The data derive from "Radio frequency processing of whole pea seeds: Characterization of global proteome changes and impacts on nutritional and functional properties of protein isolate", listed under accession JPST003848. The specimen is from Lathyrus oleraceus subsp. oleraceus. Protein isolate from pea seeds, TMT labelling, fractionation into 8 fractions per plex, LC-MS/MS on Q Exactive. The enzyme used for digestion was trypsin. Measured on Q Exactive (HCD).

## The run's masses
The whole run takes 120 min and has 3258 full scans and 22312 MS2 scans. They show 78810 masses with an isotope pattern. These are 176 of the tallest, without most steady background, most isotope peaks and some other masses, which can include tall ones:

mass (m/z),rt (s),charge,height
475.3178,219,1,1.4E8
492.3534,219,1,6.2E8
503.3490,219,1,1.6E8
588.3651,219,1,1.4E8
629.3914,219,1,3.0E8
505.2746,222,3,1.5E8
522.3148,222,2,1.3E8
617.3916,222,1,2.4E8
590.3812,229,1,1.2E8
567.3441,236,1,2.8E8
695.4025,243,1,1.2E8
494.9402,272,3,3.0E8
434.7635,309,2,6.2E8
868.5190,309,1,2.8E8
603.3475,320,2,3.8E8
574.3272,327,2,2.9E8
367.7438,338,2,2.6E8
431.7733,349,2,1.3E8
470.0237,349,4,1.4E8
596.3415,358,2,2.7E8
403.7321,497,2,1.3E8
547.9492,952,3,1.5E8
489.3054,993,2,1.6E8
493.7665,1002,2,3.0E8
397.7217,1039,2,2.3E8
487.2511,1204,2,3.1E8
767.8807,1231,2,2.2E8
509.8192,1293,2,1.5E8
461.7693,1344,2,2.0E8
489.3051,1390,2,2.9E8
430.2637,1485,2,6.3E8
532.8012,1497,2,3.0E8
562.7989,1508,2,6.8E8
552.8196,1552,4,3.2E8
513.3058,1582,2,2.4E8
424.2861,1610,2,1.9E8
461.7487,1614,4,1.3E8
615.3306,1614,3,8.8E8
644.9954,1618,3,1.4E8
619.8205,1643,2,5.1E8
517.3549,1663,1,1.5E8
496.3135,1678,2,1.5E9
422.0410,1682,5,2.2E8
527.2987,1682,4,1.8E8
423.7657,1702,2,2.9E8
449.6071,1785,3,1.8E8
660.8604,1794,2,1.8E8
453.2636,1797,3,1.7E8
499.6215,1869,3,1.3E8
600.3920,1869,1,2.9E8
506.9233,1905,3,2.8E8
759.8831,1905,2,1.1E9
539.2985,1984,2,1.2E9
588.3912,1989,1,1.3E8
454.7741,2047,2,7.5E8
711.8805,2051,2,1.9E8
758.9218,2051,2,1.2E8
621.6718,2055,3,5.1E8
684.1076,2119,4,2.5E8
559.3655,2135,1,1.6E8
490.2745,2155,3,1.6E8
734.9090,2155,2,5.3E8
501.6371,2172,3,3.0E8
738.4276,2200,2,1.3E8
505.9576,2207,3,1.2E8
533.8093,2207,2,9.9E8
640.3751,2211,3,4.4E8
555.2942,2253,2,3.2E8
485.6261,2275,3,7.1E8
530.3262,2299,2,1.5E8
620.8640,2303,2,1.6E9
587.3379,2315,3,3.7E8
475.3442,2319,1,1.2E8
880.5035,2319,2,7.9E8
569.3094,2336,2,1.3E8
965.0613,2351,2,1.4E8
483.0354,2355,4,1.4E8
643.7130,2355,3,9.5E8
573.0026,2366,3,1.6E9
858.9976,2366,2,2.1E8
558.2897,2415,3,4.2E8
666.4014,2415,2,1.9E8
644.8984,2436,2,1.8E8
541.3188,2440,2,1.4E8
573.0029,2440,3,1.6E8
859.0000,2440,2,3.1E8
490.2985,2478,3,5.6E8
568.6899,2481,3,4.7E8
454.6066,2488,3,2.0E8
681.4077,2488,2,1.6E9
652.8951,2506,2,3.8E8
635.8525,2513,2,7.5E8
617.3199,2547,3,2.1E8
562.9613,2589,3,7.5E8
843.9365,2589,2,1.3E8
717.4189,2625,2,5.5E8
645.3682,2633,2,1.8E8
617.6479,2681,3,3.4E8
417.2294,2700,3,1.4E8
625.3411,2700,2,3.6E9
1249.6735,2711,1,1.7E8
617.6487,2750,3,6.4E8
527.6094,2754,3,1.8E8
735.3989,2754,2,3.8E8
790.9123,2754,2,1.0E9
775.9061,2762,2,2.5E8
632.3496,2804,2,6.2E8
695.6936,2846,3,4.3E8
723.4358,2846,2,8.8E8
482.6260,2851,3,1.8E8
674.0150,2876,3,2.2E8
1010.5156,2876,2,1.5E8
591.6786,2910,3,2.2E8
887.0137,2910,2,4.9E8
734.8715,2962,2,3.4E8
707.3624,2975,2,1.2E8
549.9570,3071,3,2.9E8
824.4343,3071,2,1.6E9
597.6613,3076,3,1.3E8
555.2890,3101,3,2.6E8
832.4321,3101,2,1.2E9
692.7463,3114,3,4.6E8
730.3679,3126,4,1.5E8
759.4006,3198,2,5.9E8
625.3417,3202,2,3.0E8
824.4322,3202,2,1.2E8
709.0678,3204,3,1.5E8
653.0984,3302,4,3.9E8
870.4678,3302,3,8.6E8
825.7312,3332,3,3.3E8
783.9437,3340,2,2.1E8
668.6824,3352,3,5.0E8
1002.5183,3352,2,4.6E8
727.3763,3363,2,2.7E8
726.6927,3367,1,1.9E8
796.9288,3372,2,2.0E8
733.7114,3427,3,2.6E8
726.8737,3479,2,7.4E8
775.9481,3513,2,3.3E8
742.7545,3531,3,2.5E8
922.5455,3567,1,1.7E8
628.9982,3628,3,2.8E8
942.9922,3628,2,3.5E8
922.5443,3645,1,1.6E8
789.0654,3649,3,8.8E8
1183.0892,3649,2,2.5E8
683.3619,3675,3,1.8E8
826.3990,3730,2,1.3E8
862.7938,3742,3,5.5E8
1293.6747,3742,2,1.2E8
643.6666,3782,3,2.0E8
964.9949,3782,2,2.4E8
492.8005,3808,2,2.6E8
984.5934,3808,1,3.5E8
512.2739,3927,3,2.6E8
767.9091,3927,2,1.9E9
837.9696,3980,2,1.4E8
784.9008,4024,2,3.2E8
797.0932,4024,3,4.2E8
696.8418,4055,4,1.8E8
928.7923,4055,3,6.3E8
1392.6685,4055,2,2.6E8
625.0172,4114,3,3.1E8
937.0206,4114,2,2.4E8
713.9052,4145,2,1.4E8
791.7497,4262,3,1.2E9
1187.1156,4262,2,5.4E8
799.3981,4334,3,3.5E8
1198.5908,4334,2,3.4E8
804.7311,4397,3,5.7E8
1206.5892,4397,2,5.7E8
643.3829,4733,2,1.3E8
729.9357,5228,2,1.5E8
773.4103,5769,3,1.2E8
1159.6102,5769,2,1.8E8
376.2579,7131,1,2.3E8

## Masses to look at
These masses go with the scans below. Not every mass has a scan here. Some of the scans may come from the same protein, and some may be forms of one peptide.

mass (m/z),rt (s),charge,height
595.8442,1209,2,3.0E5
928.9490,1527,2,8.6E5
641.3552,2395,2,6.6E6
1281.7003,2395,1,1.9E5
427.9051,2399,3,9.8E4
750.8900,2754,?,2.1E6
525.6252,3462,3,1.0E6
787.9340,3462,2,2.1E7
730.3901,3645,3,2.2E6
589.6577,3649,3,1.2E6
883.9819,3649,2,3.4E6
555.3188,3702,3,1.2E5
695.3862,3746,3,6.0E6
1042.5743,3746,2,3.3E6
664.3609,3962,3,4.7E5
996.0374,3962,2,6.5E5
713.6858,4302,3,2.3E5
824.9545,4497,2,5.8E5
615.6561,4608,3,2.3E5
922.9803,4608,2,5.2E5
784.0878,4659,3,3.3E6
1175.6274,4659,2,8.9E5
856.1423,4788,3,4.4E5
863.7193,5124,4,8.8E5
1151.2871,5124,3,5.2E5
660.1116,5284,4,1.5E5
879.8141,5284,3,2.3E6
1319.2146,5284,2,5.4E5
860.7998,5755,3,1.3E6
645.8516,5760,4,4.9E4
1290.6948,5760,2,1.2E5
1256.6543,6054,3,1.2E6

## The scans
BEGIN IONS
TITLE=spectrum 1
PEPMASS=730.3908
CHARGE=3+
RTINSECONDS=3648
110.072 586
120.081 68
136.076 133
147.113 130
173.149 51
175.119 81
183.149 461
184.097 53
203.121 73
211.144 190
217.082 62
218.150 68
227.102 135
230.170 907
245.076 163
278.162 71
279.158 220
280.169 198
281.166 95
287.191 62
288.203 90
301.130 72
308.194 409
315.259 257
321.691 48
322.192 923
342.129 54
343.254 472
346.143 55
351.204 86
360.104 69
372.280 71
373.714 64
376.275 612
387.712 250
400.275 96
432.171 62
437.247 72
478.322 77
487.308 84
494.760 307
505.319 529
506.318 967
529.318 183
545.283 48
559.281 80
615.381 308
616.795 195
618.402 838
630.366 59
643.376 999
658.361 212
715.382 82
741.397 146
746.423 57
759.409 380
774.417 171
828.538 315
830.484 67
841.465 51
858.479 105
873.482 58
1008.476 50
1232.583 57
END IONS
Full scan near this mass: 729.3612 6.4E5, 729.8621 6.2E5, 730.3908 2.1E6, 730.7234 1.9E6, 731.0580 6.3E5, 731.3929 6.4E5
Peptide: (tmt)-IYHMVDEDEPILEK(tmt)
Posterior probability: 99%
Source protein: Nucleosome assembly protein 1 (KIW84_013873, A0A9D5GYE0)
Annotated peaks:
* 376.28 = y1
* 505.32 = y2
* 618.40 = y3
* 828.54 = y5
* 343.25 = b1
* 506.32 = b2
* 643.38 = b3
* 322.19 = b3++
* 774.42 = b4
* 387.71 = b4++
* 873.48 = b5
* 437.25 = b5++
* 494.76 = b6++
* 559.28 = b7++
* 1232.58 = b8
* 616.80 = b8++
* 487.31 = y2-H2O
* 315.26 = a1
* 478.32 = a2
* 615.38 = a3
* 746.42 = a4
* 183.15 = int. PI-CO
* 211.14 = int. PI
* 217.08 = int. DE-CO
* 227.10 = int. EP
* 245.08 = int. DE
* 301.13 = int. YH
* 342.13 = int. DEP
* 346.14 = int. MVD
* 360.10 = int. DED
* 432.17 = int. YHM
* 110.07 = immonium H
* 136.08 = immonium Y
* 230.17 = cleaved tag

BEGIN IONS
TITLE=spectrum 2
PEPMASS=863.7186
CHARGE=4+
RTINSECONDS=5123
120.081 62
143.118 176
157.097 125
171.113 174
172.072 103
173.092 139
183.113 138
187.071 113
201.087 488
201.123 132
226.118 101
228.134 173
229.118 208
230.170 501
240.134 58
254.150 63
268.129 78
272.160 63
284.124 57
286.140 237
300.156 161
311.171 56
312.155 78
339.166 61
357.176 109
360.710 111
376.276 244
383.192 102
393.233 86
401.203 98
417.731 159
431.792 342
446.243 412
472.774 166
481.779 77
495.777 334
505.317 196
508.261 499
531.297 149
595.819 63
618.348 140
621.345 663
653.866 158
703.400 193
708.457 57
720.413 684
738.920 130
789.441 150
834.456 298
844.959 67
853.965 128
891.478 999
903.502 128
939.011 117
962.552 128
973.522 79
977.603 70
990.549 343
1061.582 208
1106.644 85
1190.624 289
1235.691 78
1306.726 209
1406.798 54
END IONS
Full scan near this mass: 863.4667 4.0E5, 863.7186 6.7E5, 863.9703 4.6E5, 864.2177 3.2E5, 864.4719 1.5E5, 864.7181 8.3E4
Peptide: (tmt)-YDIVNGVAEVEGVAVETAVAEEDK(tmt)EK(tmt) isolated at M+1
Posterior probability: 99%
Source protein: Nucleosome assembly protein 1 (KIW84_013873, A0A9D5GYE0)
Annotated peaks:
* 376.28 = y1
* 505.32 = y2
* 431.79 = y3++
* 977.60 = y4
* 1106.64 = y5
* 1235.69 = y6
* 618.35 = y6++
* 1306.73 = y7
* 653.87 = y7++
* 703.40 = y8++
* 738.92 = y9++
* 789.44 = y10++
* 853.97 = y11++
* 903.50 = y12++
* 939.01 = y13++
* 393.23 = b1
* 508.26 = b2
* 621.35 = b3
* 720.41 = b4
* 834.46 = b5
* 891.48 = b6
* 990.55 = b7
* 1061.58 = b8
* 1190.62 = b9
* 844.96 = y11-H2O++
* 973.52 = b7-NH3
* 962.55 = a7
* 143.12 = int. VA-CO
* 157.10 = int. GV
* 171.11 = int. VA
* 172.07 = int. NG
* 173.09 = int. TA
* 187.07 = int. EG
* 201.09 = int. AE
* 201.12 = int. DI-CO
* 228.13 = int. GVA
* 229.12 = int. DI
* 254.15 = int. TAV-H2O
* 268.13 = int. VEG-H2O
* 272.16 = int. TAV
* 286.14 = int. VEG
* 300.16 = int. VAE
* 357.18 = int. GVAE
* 401.20 = int. AVET
* 230.17 = cleaved tag

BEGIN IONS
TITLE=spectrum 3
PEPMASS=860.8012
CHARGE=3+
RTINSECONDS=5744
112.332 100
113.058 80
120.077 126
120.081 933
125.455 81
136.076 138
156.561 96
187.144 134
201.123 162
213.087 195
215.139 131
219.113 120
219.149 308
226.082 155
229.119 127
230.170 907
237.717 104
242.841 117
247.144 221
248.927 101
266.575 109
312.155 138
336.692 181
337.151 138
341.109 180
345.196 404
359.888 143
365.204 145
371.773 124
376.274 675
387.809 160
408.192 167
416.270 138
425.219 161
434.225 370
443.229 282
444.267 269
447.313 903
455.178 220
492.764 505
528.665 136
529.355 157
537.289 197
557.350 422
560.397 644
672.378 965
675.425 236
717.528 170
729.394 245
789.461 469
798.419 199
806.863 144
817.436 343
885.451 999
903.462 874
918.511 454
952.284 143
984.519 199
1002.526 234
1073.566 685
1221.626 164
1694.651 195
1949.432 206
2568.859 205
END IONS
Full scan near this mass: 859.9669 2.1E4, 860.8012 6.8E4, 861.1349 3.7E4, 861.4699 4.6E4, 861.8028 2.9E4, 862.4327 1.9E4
Peptide: (tmt)-DVLDGSSVAFVETLENDLAK(tmt)
Posterior probability: 99%
Source protein: 2,3-bisphosphoglycerate-independent phosphoglycerate mutase (KIW84_033850, A0A9D5B3P8)
Annotated peaks:
* 376.27 = y1
* 447.31 = y2
* 560.40 = y3
* 675.43 = y4
* 789.46 = y5
* 918.51 = y6
* 345.20 = b1
* 444.27 = b2
* 557.35 = b3
* 672.38 = b4
* 729.39 = b5
* 903.46 = b7
* 1002.53 = b8
* 1073.57 = b9
* 798.42 = b6-H2O
* 885.45 = b7-H2O
* 984.52 = b8-H2O
* 416.27 = a2
* 529.36 = a3
* 187.14 = int. TL-CO
* 201.12 = int. LD-CO
* 215.14 = int. TL
* 219.11 = int. AF
* 219.15 = int. FV-CO
* 229.12 = int. LD
* 247.14 = int. FV
* 120.08 = immonium F
* 230.17 = cleaved tag

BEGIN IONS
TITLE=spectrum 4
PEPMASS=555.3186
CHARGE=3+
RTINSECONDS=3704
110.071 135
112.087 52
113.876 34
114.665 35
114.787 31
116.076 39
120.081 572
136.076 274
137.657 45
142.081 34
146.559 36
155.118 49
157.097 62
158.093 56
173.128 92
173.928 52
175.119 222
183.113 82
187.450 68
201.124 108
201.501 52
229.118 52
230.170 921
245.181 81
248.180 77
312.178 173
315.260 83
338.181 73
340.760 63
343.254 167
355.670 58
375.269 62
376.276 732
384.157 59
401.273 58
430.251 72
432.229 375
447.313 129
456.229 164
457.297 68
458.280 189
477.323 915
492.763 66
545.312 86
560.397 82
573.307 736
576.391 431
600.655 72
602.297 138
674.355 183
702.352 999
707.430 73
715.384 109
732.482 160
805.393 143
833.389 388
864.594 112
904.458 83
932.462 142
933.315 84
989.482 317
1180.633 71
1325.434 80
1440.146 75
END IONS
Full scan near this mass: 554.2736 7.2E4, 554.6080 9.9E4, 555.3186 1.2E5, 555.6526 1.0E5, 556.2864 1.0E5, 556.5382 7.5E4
Peptide: (tmt)-LDDEMVGVVTK(tmt)
Posterior probability: 99%
Source protein: Uridine 5'-monophosphate synthase (KIW84_056101, A0A9D4WYE7)
Annotated peaks:
* 376.28 = y1
* 477.32 = y2
* 576.39 = y3
* 732.48 = y5
* 343.25 = b1
* 458.28 = b2
* 573.31 = b3
* 702.35 = b4
* 833.39 = b5
* 932.46 = b6
* 989.48 = b7
* 315.26 = a1
* 545.31 = a3
* 674.36 = a4
* 805.39 = a5
* 904.46 = a6
* 157.10 = int. VG
* 173.13 = int. VT-CO
* 183.11 = int. VT-H2O
* 201.12 = int. VT
* 230.17 = cleaved tag

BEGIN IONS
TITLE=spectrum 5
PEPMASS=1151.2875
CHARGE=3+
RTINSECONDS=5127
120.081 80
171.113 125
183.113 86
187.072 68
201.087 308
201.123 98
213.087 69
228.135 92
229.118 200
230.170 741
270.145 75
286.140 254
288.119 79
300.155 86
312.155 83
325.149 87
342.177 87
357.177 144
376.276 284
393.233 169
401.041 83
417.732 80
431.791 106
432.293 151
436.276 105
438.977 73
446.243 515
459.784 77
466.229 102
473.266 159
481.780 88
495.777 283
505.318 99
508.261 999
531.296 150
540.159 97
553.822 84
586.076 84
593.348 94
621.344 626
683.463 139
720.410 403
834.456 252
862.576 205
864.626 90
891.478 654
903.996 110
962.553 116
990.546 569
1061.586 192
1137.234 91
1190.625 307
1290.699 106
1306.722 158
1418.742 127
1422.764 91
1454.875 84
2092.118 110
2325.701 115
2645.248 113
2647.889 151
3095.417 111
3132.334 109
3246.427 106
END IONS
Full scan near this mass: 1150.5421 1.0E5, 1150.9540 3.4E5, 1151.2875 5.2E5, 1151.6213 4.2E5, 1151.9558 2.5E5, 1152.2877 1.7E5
Peptide: (tmt)-YDIVNGVAEVEGVAVETAVAEEDK(tmt)EK(tmt) isolated at M+1
Posterior probability: 99%
Source protein: Nucleosome assembly protein 1 (KIW84_013873, A0A9D5GYE0)
Annotated peaks:
* 376.28 = y1
* 505.32 = y2
* 862.58 = y3
* 431.79 = y3++
* 553.82 = y5++
* 1306.72 = y7
* 393.23 = b1
* 508.26 = b2
* 621.34 = b3
* 720.41 = b4
* 834.46 = b5
* 891.48 = b6
* 990.55 = b7
* 1061.59 = b8
* 1190.63 = b9
* 1418.74 = b11
* 593.35 = a3
* 962.55 = a7
* 171.11 = int. VA
* 187.07 = int. EG
* 201.09 = int. AE
* 201.12 = int. DI-CO
* 228.14 = int. GVA
* 229.12 = int. DI
* 286.14 = int. VEG
* 300.16 = int. VAE
* 342.18 = int. NGVA
* 357.18 = int. GVAE
* 230.17 = cleaved tag
* 432.29 = y3++ isotope

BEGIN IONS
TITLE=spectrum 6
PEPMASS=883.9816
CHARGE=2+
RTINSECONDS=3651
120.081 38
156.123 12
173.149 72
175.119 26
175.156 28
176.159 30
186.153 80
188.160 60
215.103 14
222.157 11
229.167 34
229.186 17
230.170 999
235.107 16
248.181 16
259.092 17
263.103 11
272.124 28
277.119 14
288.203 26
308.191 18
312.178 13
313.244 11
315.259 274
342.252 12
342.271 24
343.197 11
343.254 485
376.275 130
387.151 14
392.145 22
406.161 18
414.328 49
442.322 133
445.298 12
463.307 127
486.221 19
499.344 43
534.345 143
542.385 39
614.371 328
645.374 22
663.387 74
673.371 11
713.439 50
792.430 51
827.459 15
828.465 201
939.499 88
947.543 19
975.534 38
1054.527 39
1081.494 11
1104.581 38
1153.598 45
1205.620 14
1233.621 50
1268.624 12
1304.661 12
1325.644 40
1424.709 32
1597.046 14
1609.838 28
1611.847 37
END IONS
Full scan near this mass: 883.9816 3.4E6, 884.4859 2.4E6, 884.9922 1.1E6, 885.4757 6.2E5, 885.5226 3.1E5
Peptide: (tmt)-LVGDVDFEEASK(tmt)
Posterior probability: 99%
Source protein: 5,10-methylenetetrahydrofolate dehydrogenase-5,10-methenyltetrahydrofolate cyclohydrolase (Q9ZTV0)
Annotated peaks:
* 376.28 = y1
* 463.31 = y2
* 534.35 = y3
* 663.39 = y4
* 792.43 = y5
* 939.50 = y6
* 1054.53 = y7
* 1153.60 = y8
* 1268.62 = y9
* 1325.64 = y10
* 1424.71 = y11
* 343.25 = b1
* 442.32 = b2
* 499.34 = b3
* 614.37 = b4
* 713.44 = b5
* 828.47 = b6
* 975.53 = b7
* 1104.58 = b8
* 1233.62 = b9
* 1304.66 = b10
* 445.30 = y2-H2O
* 645.37 = y4-H2O
* 315.26 = a1
* 414.33 = a2
* 947.54 = a7
* 1205.62 = a9
* 215.10 = int. DV
* 235.11 = int. DF-CO
* 259.09 = int. EE
* 263.10 = int. DF
* 272.12 = int. VGD
* 277.12 = int. FE
* 387.15 = int. GDVD
* 392.15 = int. DFE
* 406.16 = int. FEE
* 120.08 = immonium F
* 230.17 = cleaved tag

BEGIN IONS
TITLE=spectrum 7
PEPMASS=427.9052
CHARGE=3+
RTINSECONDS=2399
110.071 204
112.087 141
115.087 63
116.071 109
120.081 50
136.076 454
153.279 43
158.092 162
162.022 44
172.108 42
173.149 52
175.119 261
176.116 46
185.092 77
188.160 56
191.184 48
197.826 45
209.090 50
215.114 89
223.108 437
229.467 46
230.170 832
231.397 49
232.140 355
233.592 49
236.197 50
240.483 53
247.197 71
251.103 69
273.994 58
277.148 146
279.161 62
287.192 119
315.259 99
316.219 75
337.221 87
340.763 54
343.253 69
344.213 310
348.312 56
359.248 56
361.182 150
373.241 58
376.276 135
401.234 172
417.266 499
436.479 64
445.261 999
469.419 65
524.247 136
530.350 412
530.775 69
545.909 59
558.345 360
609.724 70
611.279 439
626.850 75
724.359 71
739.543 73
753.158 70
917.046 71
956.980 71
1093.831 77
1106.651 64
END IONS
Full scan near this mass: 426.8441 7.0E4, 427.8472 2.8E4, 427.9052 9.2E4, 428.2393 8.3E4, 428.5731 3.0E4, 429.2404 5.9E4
Peptide: (tmt)-GGTLISYEGR
Posterior probability: 99%
Source protein: UTP--glucose-1-phosphate uridylyltransferase (KIW84_021447, A0A9D4Y9Y0)
Annotated peaks:
* 175.12 = y1
* 232.14 = y2
* 361.18 = y3
* 524.25 = y4
* 611.28 = y5
* 724.36 = y6
* 287.19 = b1
* 344.21 = b2
* 445.26 = b3
* 558.35 = b4
* 158.09 = y1-NH3
* 215.11 = y2-NH3
* 316.22 = a2
* 417.27 = a3
* 530.35 = a4
* 223.11 = int. SY-CO
* 251.10 = int. SY
* 112.09 = immonium R-NH3
* 136.08 = immonium Y
* 230.17 = cleaved tag

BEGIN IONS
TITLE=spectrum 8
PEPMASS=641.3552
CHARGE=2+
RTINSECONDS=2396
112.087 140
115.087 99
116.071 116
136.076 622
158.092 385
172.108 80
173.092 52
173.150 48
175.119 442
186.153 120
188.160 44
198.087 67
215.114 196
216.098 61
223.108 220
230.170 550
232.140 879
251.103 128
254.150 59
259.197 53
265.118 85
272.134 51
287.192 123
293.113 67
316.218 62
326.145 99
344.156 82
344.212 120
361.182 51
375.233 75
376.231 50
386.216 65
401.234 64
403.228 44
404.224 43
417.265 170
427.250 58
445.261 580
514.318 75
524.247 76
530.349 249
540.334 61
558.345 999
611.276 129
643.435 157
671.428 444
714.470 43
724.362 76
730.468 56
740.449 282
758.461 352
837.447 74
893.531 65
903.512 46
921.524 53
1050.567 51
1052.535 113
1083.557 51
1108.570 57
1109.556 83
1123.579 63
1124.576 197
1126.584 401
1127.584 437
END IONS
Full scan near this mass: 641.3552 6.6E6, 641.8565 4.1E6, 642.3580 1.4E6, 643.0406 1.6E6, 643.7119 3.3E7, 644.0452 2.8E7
The same neutral mass as scan 7, in a different charge state and at about the same time. Recurring here: that scan's b3, b4, y1, y2, y3, y4, y5 and y6.
Peptide: (tmt)-GGTLISYEGR
Posterior probability: 99%
Source protein: UTP--glucose-1-phosphate uridylyltransferase (KIW84_021447, A0A9D4Y9Y0)
Annotated peaks:
* 175.12 = y1
* 232.14 = y2
* 361.18 = y3
* 524.25 = y4
* 611.28 = y5
* 724.36 = y6
* 837.45 = y7
* 287.19 = b1
* 344.21 = b2
* 445.26 = b3
* 558.35 = b4
* 671.43 = b5
* 758.46 = b6
* 921.52 = b7
* 1050.57 = b8
* 158.09 = y1-NH3
* 215.11 = y2-NH3
* 344.16 = y3-NH3
* 427.25 = b3-H2O
* 540.33 = b4-H2O
* 740.45 = b6-H2O
* 903.51 = b7-H2O
* 259.20 = a1
* 316.22 = a2
* 417.27 = a3
* 530.35 = a4
* 643.44 = a5
* 730.47 = a6
* 893.53 = a7
* 223.11 = int. SY-CO
* 251.10 = int. SY
* 265.12 = int. YE-CO
* 293.11 = int. YE
* 112.09 = immonium R-NH3
* 136.08 = immonium Y
* 230.17 = cleaved tag

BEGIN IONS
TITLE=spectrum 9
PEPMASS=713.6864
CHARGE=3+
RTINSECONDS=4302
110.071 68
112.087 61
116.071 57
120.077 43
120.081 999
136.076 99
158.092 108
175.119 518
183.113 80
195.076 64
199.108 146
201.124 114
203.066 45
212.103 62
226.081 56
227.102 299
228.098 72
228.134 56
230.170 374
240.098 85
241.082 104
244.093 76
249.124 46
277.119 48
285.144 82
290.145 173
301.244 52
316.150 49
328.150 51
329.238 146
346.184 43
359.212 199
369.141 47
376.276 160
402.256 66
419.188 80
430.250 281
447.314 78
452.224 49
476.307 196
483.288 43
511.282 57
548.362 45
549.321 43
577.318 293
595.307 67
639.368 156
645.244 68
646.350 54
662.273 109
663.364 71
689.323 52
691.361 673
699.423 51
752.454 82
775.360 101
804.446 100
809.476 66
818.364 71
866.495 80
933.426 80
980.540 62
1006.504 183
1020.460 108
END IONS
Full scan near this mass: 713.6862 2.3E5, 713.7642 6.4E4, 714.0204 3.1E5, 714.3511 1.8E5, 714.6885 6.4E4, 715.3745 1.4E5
Peptide: (tmt)-EAFNISDLSSALNEEDR
Posterior probability: 99%
Source protein: Nucleosome assembly protein 1 (KIW84_013873, A0A9D5GYE0)
Annotated peaks:
* 175.12 = y1
* 290.15 = y2
* 419.19 = y3
* 662.27 = y5
* 775.36 = y6
* 933.43 = y8
* 1020.46 = y9
* 359.21 = b1
* 430.25 = b2
* 577.32 = b3
* 691.36 = b4
* 804.45 = b5
* 1006.50 = b7
* 158.09 = y1-NH3
* 645.24 = y5-NH3
* 402.26 = a2
* 549.32 = a3
* 663.36 = a4
* 183.11 = int. IS-H2O
* 201.12 = int. IS
* 203.07 = int. SD
* 226.08 = int. NE-H2O
* 228.13 = int. NI
* 244.09 = int. NE
* 316.15 = int. ISD
* 112.09 = immonium R-NH3
* 120.08 = immonium F
* 230.17 = cleaved tag

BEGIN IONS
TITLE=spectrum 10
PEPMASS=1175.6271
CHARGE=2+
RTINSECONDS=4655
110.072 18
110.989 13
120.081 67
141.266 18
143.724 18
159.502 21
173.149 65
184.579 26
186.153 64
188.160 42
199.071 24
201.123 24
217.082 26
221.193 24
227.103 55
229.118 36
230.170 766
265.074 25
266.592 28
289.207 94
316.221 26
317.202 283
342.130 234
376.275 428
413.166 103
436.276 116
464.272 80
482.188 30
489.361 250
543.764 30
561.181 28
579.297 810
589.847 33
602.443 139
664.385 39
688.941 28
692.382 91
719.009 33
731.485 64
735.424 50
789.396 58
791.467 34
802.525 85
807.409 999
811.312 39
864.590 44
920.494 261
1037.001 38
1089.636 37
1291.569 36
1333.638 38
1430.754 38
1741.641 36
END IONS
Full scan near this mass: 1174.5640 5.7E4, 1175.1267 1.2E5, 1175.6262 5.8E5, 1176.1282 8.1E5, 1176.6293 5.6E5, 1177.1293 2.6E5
Peptide: (tmt)-SFDIDLPEDASEAEIIK(tmt)
Posterior probability: 99%
Source protein: 5,10-methylenetetrahydrofolate dehydrogenase-5,10-methenyltetrahydrofolate cyclohydrolase (Q9ZTV0)
Annotated peaks:
* 376.28 = y1
* 489.36 = y2
* 602.44 = y3
* 731.49 = y4
* 802.53 = y5
* 1089.64 = y8
* 1430.75 = y11
* 317.20 = b1
* 464.27 = b2
* 579.30 = b3
* 692.38 = b4
* 807.41 = b5
* 920.49 = b6
* 789.40 = b5-H2O
* 289.21 = a1
* 436.28 = a2
* 664.39 = a4
* 199.07 = int. SE-H2O
* 201.12 = int. DI-CO
* 217.08 = int. SE
* 227.10 = int. PE
* 229.12 = int. DI
* 342.13 = int. PED
* 413.17 = int. PEDA
* 120.08 = immonium F
* 230.17 = cleaved tag

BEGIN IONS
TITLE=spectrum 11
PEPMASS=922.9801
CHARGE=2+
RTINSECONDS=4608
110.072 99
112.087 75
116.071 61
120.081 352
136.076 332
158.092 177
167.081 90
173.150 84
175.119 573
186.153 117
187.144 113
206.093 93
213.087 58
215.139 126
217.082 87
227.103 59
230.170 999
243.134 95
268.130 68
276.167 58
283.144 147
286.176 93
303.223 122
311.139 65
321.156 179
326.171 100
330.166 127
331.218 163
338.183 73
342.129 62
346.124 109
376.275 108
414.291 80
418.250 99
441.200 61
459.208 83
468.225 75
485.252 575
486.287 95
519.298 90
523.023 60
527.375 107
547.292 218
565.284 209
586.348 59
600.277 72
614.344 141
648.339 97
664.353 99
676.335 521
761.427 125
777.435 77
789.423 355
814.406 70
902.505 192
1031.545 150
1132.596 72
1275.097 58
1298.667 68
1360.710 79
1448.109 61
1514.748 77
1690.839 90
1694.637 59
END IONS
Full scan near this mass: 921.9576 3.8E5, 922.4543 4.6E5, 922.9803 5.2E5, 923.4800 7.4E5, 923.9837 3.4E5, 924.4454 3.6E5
Peptide: (tmt)-TSEELLETLDFYR
Posterior probability: 99%
Source protein: Chalcone-flavonone isomerase family protein (KIW84_066406, A0A9D5ADT0)
Annotated peaks:
* 175.12 = y1
* 338.18 = y2
* 485.25 = y3
* 600.28 = y4
* 814.41 = y6
* 1298.67 = y10
* 1514.75 = y12
* 331.22 = b1
* 418.25 = b2
* 547.29 = b3
* 676.34 = b4
* 789.42 = b5
* 902.51 = b6
* 1031.55 = b7
* 1132.60 = b8
* 1360.71 = b10
* 158.09 = y1-NH3
* 321.16 = y2-NH3
* 468.23 = y3-NH3
* 303.22 = a1
* 519.30 = a3
* 648.34 = a4
* 761.43 = a5
* 187.14 = int. TL-CO
* 215.14 = int. TL
* 217.08 = int. SE
* 243.13 = int. EL
* 283.14 = int. FY-CO
* 311.14 = int. FY
* 330.17 = int. TLD
* 346.12 = int. SEE
* 459.21 = int. SEEL
* 112.09 = immonium R-NH3
* 120.08 = immonium F
* 136.08 = immonium Y
* 230.17 = cleaved tag

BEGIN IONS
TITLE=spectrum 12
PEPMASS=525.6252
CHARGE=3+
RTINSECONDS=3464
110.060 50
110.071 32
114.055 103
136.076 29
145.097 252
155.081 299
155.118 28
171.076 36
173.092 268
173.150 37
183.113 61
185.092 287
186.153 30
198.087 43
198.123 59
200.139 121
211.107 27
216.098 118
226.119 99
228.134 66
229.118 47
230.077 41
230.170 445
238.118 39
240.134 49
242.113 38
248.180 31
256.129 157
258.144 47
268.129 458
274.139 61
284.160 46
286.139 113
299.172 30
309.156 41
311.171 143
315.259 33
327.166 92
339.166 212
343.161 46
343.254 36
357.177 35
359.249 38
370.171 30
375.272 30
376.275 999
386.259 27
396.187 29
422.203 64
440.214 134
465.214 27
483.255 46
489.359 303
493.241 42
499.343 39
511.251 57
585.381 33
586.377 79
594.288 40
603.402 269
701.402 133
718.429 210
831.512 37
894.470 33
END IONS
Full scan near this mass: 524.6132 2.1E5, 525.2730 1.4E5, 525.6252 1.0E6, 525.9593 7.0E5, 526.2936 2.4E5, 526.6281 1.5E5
Peptide: (ac)-AATATATNLDNLK(tmt)
Posterior probability: 99%
Source protein: UTP--glucose-1-phosphate uridylyltransferase (KIW84_021447, A0A9D4Y9Y0)
Annotated peaks:
* 376.28 = y1
* 489.36 = y2
* 603.40 = y3
* 718.43 = y4
* 831.51 = y5
* 114.06 = b1
* 185.09 = b2
* 286.14 = b3
* 357.18 = b4
* 359.25 = y1-NH3
* 586.38 = y3-NH3
* 701.40 = y4-NH3
* 268.13 = b3-H2O
* 339.17 = b4-H2O
* 440.21 = b5-H2O
* 511.25 = b6-H2O
* 258.14 = a3
* 145.10 = int. AT-CO
* 155.08 = int. AT-H2O
* 173.09 = int. AT
* 198.09 = int. TN-H2O
* 200.14 = int. NL-CO
* 216.10 = int. TN
* 228.13 = int. NL
* 229.12 = int. LD
* 230.08 = int. DN
* 256.13 = int. TAT-H2O
* 274.14 = int. TAT
* 343.16 = int. NLD
* 230.17 = cleaved tag

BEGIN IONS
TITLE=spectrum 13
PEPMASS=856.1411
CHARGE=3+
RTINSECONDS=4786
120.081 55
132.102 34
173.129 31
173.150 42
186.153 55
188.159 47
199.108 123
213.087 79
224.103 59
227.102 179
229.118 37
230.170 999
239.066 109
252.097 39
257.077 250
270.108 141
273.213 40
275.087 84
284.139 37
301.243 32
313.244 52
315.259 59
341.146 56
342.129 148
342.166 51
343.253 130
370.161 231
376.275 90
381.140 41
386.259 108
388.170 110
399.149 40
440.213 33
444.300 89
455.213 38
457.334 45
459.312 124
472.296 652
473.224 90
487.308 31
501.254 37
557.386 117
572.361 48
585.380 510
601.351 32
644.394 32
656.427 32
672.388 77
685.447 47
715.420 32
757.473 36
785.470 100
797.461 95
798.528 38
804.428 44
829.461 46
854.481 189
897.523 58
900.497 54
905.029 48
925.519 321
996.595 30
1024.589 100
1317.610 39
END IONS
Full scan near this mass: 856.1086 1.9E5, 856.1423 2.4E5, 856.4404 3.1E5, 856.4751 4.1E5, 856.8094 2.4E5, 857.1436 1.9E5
Peptide: (tmt)-LEIPDGAVIANK(tmt)EIN(deam)GPEDL
Posterior probability: 85%
Source protein: UTP--glucose-1-phosphate uridylyltransferase (KIW84_021447, A0A9D4Y9Y0)
Annotated peaks:
* 132.10 = y1
* 473.22 = y4
* 343.25 = b1
* 472.30 = b2
* 585.38 = b3
* 797.46 = b5
* 854.48 = b6
* 925.52 = b7
* 1024.59 = b8
* 905.03 = b13++
* 229.12 = y2-H2O
* 455.21 = y4-H2O
* 315.26 = a1
* 444.30 = a2
* 557.39 = a3
* 897.52 = a7
* 996.60 = a8
* 270.11 = int. PDG
* 341.15 = int. PDGA
* 342.13 = int. PED
* 399.15 = int. N(deam)GPE
* 440.21 = int. PDGAV
* 601.35 = int. NK(tmt)E
* 656.43 = int. IANK(tmt)
* 672.39 = int. ANK(tmt)E
* 715.42 = int. K(tmt)EIN(deam)
* 230.17 = cleaved tag

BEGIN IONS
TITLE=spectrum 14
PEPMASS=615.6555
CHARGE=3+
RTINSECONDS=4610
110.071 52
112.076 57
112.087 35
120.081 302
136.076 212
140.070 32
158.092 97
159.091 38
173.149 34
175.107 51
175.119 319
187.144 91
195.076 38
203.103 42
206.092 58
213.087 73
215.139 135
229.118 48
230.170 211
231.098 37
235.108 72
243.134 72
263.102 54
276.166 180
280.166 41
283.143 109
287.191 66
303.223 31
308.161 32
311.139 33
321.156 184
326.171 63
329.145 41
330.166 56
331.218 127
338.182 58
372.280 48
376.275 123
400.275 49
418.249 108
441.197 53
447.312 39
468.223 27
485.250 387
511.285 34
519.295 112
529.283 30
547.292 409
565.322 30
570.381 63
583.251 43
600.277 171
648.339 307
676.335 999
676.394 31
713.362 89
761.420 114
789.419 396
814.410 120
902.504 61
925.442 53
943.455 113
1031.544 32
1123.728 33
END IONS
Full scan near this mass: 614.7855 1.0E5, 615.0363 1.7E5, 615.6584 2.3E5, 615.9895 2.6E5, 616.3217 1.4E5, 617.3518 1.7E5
The same neutral mass as scan 11, in a different charge state and at about the same time. Recurring here: scan 11's b5, b6, b7, y1, y2, y3, y4 and y6.
Peptide: (tmt)-TSEELLETLDFYR
Posterior probability: 99%
Source protein: Chalcone-flavonone isomerase family protein (KIW84_066406, A0A9D5ADT0)
Annotated peaks:
* 175.12 = y1
* 338.18 = y2
* 485.25 = y3
* 600.28 = y4
* 713.36 = y5
* 814.41 = y6
* 943.46 = y7
* 331.22 = b1
* 418.25 = b2
* 547.29 = b3
* 676.34 = b4
* 789.42 = b5
* 902.50 = b6
* 1031.54 = b7
* 158.09 = y1-NH3
* 321.16 = y2-NH3
* 468.22 = y3-NH3
* 583.25 = y4-NH3
* 925.44 = y7-H2O
* 529.28 = b3-H2O
* 303.22 = a1
* 519.30 = a3
* 648.34 = a4
* 761.42 = a5
* 187.14 = int. TL-CO
* 203.10 = int. ET-CO
* 213.09 = int. ET-H2O
* 215.14 = int. TL
* 229.12 = int. LD
* 231.10 = int. ET
* 235.11 = int. DF-CO
* 243.13 = int. EL
* 263.10 = int. DF
* 283.14 = int. FY-CO
* 311.14 = int. FY
* 330.17 = int. TLD
* 112.09 = immonium R-NH3
* 120.08 = immonium F
* 136.08 = immonium Y
* 230.17 = cleaved tag

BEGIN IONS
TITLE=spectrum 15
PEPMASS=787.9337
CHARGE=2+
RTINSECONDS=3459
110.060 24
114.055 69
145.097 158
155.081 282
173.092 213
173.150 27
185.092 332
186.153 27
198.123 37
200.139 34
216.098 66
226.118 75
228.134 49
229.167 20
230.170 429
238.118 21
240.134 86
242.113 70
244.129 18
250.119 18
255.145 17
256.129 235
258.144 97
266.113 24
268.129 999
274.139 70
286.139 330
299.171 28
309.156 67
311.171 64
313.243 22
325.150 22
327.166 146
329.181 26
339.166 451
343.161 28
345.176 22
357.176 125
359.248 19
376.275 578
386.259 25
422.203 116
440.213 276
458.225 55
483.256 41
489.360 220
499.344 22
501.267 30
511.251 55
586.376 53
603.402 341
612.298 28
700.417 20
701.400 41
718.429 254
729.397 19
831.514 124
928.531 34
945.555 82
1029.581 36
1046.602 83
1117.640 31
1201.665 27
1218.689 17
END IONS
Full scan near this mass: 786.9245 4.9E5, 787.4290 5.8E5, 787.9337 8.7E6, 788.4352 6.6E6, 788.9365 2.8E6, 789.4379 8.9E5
The same neutral mass as scan 12, in a different charge state and at about the same time. The peaks in common include that scan's b2, b3, b4, y1, y2, y3, y4 and y5.
Peptide: (ac)-AATATATNLDNLK(tmt)
Posterior probability: 99%
Source protein: UTP--glucose-1-phosphate uridylyltransferase (KIW84_021447, A0A9D4Y9Y0)
Annotated peaks:
* 376.28 = y1
* 489.36 = y2
* 603.40 = y3
* 718.43 = y4
* 831.51 = y5
* 945.56 = y6
* 1046.60 = y7
* 1117.64 = y8
* 1218.69 = y9
* 114.06 = b1
* 185.09 = b2
* 286.14 = b3
* 357.18 = b4
* 458.23 = b5
* 359.25 = y1-NH3
* 586.38 = y3-NH3
* 700.42 = y4-H2O
* 701.40 = y4-NH3
* 928.53 = y6-NH3
* 1029.58 = y7-NH3
* 1201.67 = y9-NH3
* 268.13 = b3-H2O
* 339.17 = b4-H2O
* 440.21 = b5-H2O
* 511.25 = b6-H2O
* 612.30 = b7-H2O
* 258.14 = a3
* 329.18 = a4
* 145.10 = int. AT-CO
* 155.08 = int. AT-H2O
* 173.09 = int. AT
* 200.14 = int. NL-CO
* 216.10 = int. TN
* 226.12 = int. ATA-H2O
* 228.13 = int. NL
* 244.13 = int. ATA
* 256.13 = int. TAT-H2O
* 274.14 = int. TAT
* 343.16 = int. NLD
* 345.18 = int. ATAT
* 230.17 = cleaved tag

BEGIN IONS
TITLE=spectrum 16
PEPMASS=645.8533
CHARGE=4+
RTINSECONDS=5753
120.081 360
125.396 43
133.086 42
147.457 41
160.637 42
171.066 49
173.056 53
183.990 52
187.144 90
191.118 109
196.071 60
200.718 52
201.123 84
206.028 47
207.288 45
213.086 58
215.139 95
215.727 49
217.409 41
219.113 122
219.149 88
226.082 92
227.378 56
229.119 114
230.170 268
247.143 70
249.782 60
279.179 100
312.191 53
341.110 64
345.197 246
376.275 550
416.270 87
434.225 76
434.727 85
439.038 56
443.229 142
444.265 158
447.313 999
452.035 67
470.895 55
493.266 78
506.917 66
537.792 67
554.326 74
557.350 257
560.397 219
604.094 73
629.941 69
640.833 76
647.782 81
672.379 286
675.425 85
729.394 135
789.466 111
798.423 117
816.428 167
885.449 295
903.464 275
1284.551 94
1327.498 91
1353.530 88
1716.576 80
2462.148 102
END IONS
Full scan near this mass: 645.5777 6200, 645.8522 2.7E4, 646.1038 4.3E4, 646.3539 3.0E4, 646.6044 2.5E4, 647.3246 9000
The same neutral mass as scan 3, in a different charge state and at about the same time. The peaks in common include that scan's b4, b5, b7, y1, y2, y3, y4 and y5.
Peptide: (tmt)-DVLDGSSVAFVETLENDLAK(tmt)
Posterior probability: 99%
Source protein: 2,3-bisphosphoglycerate-independent phosphoglycerate mutase (KIW84_033850, A0A9D5B3P8)
Annotated peaks:
* 376.28 = y1
* 447.31 = y2
* 560.40 = y3
* 675.43 = y4
* 789.47 = y5
* 345.20 = b1
* 444.27 = b2
* 557.35 = b3
* 672.38 = b4
* 729.39 = b5
* 816.43 = b6
* 903.46 = b7
* 798.42 = b6-H2O
* 885.45 = b7-H2O
* 416.27 = a2
* 173.06 = int. DG
* 187.14 = int. TL-CO
* 191.12 = int. AF-CO
* 201.12 = int. LD-CO
* 215.14 = int. TL
* 219.11 = int. AF
* 219.15 = int. FV-CO
* 229.12 = int. LD
* 247.14 = int. FV
* 120.08 = immonium F
* 230.17 = cleaved tag

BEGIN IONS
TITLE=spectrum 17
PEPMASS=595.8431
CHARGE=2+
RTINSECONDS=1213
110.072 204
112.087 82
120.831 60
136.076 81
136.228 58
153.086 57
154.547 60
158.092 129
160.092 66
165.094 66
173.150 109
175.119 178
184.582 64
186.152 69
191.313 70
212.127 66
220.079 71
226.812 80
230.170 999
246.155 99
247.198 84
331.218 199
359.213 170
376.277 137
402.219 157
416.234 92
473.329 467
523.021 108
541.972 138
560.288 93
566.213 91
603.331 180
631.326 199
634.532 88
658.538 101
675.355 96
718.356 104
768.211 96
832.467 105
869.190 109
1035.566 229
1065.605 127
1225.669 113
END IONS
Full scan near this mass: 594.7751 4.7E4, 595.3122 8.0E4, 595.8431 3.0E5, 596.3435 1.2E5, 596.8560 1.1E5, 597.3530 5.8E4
Peptide: (tmt)-EGSGASPK(tmt)
Posterior probability: 85%
Source protein: DnaJ protein erdj2a (KIW84_013843, A0A9D5BL94)
Annotated peaks:
* 376.28 = y1
* 473.33 = y2
* 832.47 = y7
* 359.21 = b1
* 416.23 = b2
* 560.29 = b4
* 631.33 = b5
* 718.36 = b6
* 331.22 = a1
* 603.33 = a5
* 230.17 = cleaved tag

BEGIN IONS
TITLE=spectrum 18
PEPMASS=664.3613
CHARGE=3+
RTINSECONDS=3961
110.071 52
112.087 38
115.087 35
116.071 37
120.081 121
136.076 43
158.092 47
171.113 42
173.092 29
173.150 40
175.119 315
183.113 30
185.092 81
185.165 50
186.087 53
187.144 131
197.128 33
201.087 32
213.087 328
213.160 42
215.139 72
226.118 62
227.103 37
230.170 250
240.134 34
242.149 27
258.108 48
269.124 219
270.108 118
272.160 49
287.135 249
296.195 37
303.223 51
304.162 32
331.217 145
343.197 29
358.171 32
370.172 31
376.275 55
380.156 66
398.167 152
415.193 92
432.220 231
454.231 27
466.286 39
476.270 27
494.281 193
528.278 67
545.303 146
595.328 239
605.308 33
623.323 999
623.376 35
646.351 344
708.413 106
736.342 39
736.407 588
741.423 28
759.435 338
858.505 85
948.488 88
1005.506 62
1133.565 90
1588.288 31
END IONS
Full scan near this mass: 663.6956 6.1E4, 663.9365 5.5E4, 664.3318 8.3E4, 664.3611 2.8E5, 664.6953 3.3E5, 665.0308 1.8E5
Peptide: (tmt)-TYELPDGQVITIGAER
Posterior probability: 99%
Source protein: Actin-3 (P46258)
Annotated peaks:
* 175.12 = y1
* 304.16 = y2
* 432.22 = y4
* 545.30 = y5
* 646.35 = y6
* 759.44 = y7
* 858.51 = y8
* 331.22 = b1
* 494.28 = b2
* 623.32 = b3
* 736.41 = b4
* 948.49 = b6
* 1005.51 = b7
* 1133.57 = b8
* 158.09 = y1-NH3
* 287.14 = y2-NH3
* 358.17 = y3-NH3
* 415.19 = y4-NH3
* 528.28 = y5-NH3
* 741.42 = y7-H2O
* 476.27 = b2-H2O
* 605.31 = b3-H2O
* 303.22 = a1
* 466.29 = a2
* 595.33 = a3
* 708.41 = a4
* 171.11 = int. IG
* 173.09 = int. AE-CO
* 185.09 = int. PD-CO
* 185.17 = int. VI-CO
* 186.09 = int. GQ
* 187.14 = int. IT-CO
* 197.13 = int. IT-H2O
* 201.09 = int. AE
* 213.09 = int. PD
* 213.16 = int. VI
* 215.14 = int. IT
* 242.15 = int. IGA
* 258.11 = int. GAE
* 270.11 = int. PDG
* 272.16 = int. TIG
* 343.20 = int. TIGA
* 398.17 = int. PDGQ
* 112.09 = immonium R-NH3
* 136.08 = immonium Y
* 230.17 = cleaved tag

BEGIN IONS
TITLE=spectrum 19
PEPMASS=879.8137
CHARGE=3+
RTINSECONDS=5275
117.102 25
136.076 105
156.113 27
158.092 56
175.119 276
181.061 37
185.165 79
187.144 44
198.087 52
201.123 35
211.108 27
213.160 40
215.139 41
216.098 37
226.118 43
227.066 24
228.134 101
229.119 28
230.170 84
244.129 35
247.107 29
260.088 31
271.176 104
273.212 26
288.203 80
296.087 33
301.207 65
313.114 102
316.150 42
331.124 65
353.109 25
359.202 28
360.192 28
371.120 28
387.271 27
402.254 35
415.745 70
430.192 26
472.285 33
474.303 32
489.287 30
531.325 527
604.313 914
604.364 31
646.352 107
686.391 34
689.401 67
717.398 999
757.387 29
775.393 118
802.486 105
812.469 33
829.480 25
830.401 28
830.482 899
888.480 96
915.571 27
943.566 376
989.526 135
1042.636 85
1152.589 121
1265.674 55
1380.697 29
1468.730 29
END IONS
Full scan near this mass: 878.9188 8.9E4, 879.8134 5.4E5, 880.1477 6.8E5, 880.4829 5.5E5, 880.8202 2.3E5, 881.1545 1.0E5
Peptide: (tmt)-ATSDLLLVQSDLYTLEDGSVIR
Posterior probability: 99%
Source protein: UTP--glucose-1-phosphate uridylyltransferase (KIW84_021447, A0A9D4Y9Y0)
Annotated peaks:
* 175.12 = y1
* 288.20 = y2
* 387.27 = y3
* 474.30 = y4
* 531.33 = y5
* 646.35 = y6
* 775.39 = y7
* 888.48 = y8
* 989.53 = y9
* 1152.59 = y10
* 1265.67 = y11
* 1380.70 = y12
* 301.21 = b1
* 402.25 = b2
* 489.29 = b3
* 604.31 = b4
* 717.40 = b5
* 830.48 = b6
* 943.57 = b7
* 1042.64 = b8
* 158.09 = y1-NH3
* 271.18 = y2-NH3
* 757.39 = y7-H2O
* 812.47 = b6-H2O
* 273.21 = a1
* 689.40 = a5
* 802.49 = a6
* 915.57 = a7
* 185.17 = int. LV-CO
* 187.14 = int. TL-CO
* 198.09 = int. QS-H2O
* 201.12 = int. DL-CO
* 213.16 = int. LV
* 215.14 = int. TL
* 216.10 = int. QS
* 226.12 = int. GSV-H2O
* 228.13 = int. VQ
* 229.12 = int. DL
* 244.13 = int. GSV
* 260.09 = int. DGS
* 313.11 = int. QSD-H2O
* 316.15 = int. SDL
* 331.12 = int. QSD
* 430.19 = int. VQSD
* 136.08 = immonium Y
* 230.17 = cleaved tag

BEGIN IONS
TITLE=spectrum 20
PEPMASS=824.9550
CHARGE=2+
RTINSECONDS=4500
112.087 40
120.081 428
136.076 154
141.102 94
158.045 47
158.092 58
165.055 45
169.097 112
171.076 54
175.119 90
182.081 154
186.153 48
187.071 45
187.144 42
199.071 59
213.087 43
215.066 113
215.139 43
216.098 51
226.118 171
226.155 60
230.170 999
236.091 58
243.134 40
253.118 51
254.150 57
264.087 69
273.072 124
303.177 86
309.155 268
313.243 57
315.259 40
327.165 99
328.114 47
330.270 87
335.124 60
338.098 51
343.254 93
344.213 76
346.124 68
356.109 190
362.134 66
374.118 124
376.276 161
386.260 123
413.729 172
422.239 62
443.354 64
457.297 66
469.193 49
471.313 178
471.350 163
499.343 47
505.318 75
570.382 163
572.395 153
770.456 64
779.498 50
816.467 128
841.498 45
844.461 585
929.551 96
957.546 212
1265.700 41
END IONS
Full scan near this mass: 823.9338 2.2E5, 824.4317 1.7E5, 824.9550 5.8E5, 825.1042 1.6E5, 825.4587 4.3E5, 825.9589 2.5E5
Peptide: none found

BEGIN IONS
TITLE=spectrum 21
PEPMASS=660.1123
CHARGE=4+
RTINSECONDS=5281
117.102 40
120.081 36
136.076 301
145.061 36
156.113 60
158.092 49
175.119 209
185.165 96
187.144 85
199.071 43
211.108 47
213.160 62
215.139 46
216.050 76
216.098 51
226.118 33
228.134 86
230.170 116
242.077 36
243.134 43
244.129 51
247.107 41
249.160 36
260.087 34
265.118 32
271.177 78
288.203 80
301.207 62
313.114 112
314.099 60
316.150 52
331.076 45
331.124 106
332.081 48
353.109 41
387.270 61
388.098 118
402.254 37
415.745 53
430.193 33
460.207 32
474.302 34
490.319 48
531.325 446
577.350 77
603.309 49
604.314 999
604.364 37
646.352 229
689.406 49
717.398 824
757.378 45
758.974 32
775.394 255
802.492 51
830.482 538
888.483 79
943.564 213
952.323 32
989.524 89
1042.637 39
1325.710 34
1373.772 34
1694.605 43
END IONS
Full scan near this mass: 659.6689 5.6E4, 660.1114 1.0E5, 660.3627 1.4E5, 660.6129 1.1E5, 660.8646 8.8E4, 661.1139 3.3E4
The same neutral mass as scan 19, at another charge and at about the same time. Recurring here: that scan's y2, y3, y4, y5, y6, y7, y8 and y9.
Peptide: (tmt)-ATSDLLLVQSDLYTLEDGSVIR
Posterior probability: 99%
Source protein: UTP--glucose-1-phosphate uridylyltransferase (KIW84_021447, A0A9D4Y9Y0)
Annotated peaks:
* 175.12 = y1
* 288.20 = y2
* 387.27 = y3
* 474.30 = y4
* 531.33 = y5
* 646.35 = y6
* 775.39 = y7
* 888.48 = y8
* 989.52 = y9
* 301.21 = b1
* 402.25 = b2
* 604.31 = b4
* 717.40 = b5
* 830.48 = b6
* 943.56 = b7
* 1042.64 = b8
* 158.09 = y1-NH3
* 271.18 = y2-NH3
* 757.38 = y7-H2O
* 689.41 = a5
* 802.49 = a6
* 145.06 = int. GS
* 185.17 = int. LV-CO
* 187.14 = int. TL-CO
* 213.16 = int. LV
* 215.14 = int. TL
* 216.10 = int. QS
* 226.12 = int. GSV-H2O
* 228.13 = int. VQ
* 242.08 = int. DGS-H2O
* 243.13 = int. LE
* 244.13 = int. GSV
* 247.11 = int. YT-H2O
* 260.09 = int. DGS
* 265.12 = int. YT
* 313.11 = int. QSD-H2O
* 316.15 = int. SDL
* 331.12 = int. QSD
* 430.19 = int. VQSD
* 136.08 = immonium Y
* 230.17 = cleaved tag

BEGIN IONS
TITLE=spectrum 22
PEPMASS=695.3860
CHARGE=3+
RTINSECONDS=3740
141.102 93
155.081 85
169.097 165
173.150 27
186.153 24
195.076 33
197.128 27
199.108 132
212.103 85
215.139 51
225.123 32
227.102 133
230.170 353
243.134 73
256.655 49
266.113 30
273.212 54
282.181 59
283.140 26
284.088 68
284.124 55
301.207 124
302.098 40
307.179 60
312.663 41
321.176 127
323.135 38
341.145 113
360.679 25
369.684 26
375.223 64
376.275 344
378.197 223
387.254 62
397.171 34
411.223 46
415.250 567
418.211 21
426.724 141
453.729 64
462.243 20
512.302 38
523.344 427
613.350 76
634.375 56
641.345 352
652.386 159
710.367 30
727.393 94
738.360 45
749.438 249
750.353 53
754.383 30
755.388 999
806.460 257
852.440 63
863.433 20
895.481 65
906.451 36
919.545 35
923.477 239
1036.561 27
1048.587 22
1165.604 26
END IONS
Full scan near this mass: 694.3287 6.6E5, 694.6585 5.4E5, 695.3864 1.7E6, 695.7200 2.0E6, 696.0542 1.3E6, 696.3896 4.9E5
Peptide: (tmt)-ANPENPAIELGPEFK(tmt)
Posterior probability: 99%
Source protein: UTP--glucose-1-phosphate uridylyltransferase (KIW84_021447, A0A9D4Y9Y0)
Annotated peaks:
* 376.28 = y1
* 523.34 = y2
* 652.39 = y3
* 749.44 = y4
* 375.22 = y4++
* 806.46 = y5
* 919.55 = y6
* 1048.59 = y7
* 301.21 = b1
* 415.25 = b2
* 512.30 = b3
* 641.35 = b4
* 755.39 = b5
* 852.44 = b6
* 923.48 = b7
* 1036.56 = b8
* 1165.60 = b9
* 634.38 = y3-H2O
* 738.36 = b5-NH3
* 906.45 = b7-NH3
* 273.21 = a1
* 387.25 = a2
* 613.35 = a4
* 727.39 = a5
* 895.48 = a7
* 141.10 = int. PA-CO
* 155.08 = int. GP
* 169.10 = int. PA
* 199.11 = int. PE-CO
* 212.10 = int. NP
* 215.14 = int. IE-CO
* 225.12 = int. IE-H2O
* 227.10 = int. PE
* 243.13 = int. IE
* 266.11 = int. GPE-H2O
* 282.18 = int. PAI
* 283.14 = int. NPA
* 284.12 = int. GPE
* 323.14 = int. NPE-H2O
* 341.15 = int. NPE
* 411.22 = int. PAIE
* 230.17 = cleaved tag

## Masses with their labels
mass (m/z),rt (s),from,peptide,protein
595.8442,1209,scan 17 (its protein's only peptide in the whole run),(tmt)-EGSGASPK(tmt),DnaJ protein erdj2a (A0A9D5BL94) (rests on one peptide)
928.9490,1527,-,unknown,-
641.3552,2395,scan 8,(tmt)-GGTLISYEGR,UTP--glucose-1-phosphate uridylyltransferase (A0A9D4Y9Y0)
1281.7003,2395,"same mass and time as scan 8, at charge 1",(tmt)-GGTLISYEGR,UTP--glucose-1-phosphate uridylyltransferase (A0A9D4Y9Y0)
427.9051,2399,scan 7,(tmt)-GGTLISYEGR,UTP--glucose-1-phosphate uridylyltransferase (A0A9D4Y9Y0)
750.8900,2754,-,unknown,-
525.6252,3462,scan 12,(ac)-AATATATNLDNLK(tmt),UTP--glucose-1-phosphate uridylyltransferase (A0A9D4Y9Y0)
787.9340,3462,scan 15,(ac)-AATATATNLDNLK(tmt),UTP--glucose-1-phosphate uridylyltransferase (A0A9D4Y9Y0)
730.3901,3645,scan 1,(tmt)-IYHMVDEDEPILEK(tmt),Nucleosome assembly protein 1 (A0A9D5GYE0)
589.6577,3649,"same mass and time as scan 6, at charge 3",(tmt)-LVGDVDFEEASK(tmt),"5,10-methylenetetrahydrofolate dehydrogenase-5,10-methenyltetrahydrofolate cyclohydrolase (Q9ZTV0)"
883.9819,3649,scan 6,(tmt)-LVGDVDFEEASK(tmt),"5,10-methylenetetrahydrofolate dehydrogenase-5,10-methenyltetrahydrofolate cyclohydrolase (Q9ZTV0)"
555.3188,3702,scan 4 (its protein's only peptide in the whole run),(tmt)-LDDEMVGVVTK(tmt),Uridine 5'-monophosphate synthase (A0A9D4WYE7) (rests on one peptide)
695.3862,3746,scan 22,(tmt)-ANPENPAIELGPEFK(tmt),UTP--glucose-1-phosphate uridylyltransferase (A0A9D4Y9Y0)
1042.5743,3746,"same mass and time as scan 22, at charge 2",(tmt)-ANPENPAIELGPEFK(tmt),UTP--glucose-1-phosphate uridylyltransferase (A0A9D4Y9Y0)
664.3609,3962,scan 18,(tmt)-TYELPDGQVITIGAER,Actin-3 (P46258)
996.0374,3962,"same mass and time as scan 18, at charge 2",(tmt)-TYELPDGQVITIGAER,Actin-3 (P46258)
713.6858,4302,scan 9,(tmt)-EAFNISDLSSALNEEDR,Nucleosome assembly protein 1 (A0A9D5GYE0)
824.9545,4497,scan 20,unknown,-
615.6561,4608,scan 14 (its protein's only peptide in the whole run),(tmt)-TSEELLETLDFYR,Chalcone-flavonone isomerase family protein (A0A9D5ADT0) (rests on one peptide)
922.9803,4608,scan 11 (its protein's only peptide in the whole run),(tmt)-TSEELLETLDFYR,Chalcone-flavonone isomerase family protein (A0A9D5ADT0) (rests on one peptide)
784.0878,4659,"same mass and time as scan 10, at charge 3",(tmt)-SFDIDLPEDASEAEIIK(tmt),"5,10-methylenetetrahydrofolate dehydrogenase-5,10-methenyltetrahydrofolate cyclohydrolase (Q9ZTV0)"
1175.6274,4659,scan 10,(tmt)-SFDIDLPEDASEAEIIK(tmt),"5,10-methylenetetrahydrofolate dehydrogenase-5,10-methenyltetrahydrofolate cyclohydrolase (Q9ZTV0)"
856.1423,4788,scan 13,(tmt)-LEIPDGAVIANK(tmt)EIN(deam)GPEDL,UTP--glucose-1-phosphate uridylyltransferase (A0A9D4Y9Y0)
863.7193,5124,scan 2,(tmt)-YDIVNGVAEVEGVAVETAVAEEDK(tmt)EK(tmt) isolated at M+1,Nucleosome assembly protein 1 (A0A9D5GYE0)
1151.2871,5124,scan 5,(tmt)-YDIVNGVAEVEGVAVETAVAEEDK(tmt)EK(tmt) isolated at M+1,Nucleosome assembly protein 1 (A0A9D5GYE0)
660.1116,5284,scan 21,(tmt)-ATSDLLLVQSDLYTLEDGSVIR,UTP--glucose-1-phosphate uridylyltransferase (A0A9D4Y9Y0)
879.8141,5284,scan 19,(tmt)-ATSDLLLVQSDLYTLEDGSVIR,UTP--glucose-1-phosphate uridylyltransferase (A0A9D4Y9Y0)
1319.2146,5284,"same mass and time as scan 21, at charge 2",(tmt)-ATSDLLLVQSDLYTLEDGSVIR,UTP--glucose-1-phosphate uridylyltransferase (A0A9D4Y9Y0)
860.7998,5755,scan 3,(tmt)-DVLDGSSVAFVETLENDLAK(tmt),"2,3-bisphosphoglycerate-independent phosphoglycerate mutase (A0A9D5B3P8)"
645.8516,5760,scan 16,(tmt)-DVLDGSSVAFVETLENDLAK(tmt),"2,3-bisphosphoglycerate-independent phosphoglycerate mutase (A0A9D5B3P8)"
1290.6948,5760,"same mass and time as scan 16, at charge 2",(tmt)-DVLDGSSVAFVETLENDLAK(tmt),"2,3-bisphosphoglycerate-independent phosphoglycerate mutase (A0A9D5B3P8)"
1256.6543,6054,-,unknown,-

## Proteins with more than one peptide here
- Scans 1, 2, 5 and 9: 3 peptides of Nucleosome assembly protein 1 (KIW84_013873, A0A9D5GYE0). These scans cover residues 6-22, 95-120 and 185-198 of its 367 residues.
- Scans 6 and 10: 2 peptides of 5,10-methylenetetrahydrofolate dehydrogenase-5,10-methenyltetrahydrofolate cyclohydrolase (Q9ZTV0). These scans cover residues 64-80 and 247-258 of its 294 residues.
- Scans 7, 8, 12, 13, 15, 19, 21 and 22: 5 peptides of UTP--glucose-1-phosphate uridylyltransferase (KIW84_021447, A0A9D4Y9Y0). These scans cover residues 2-14, 259-268, 363-384, 389-403 and 452-471 of its 471 residues.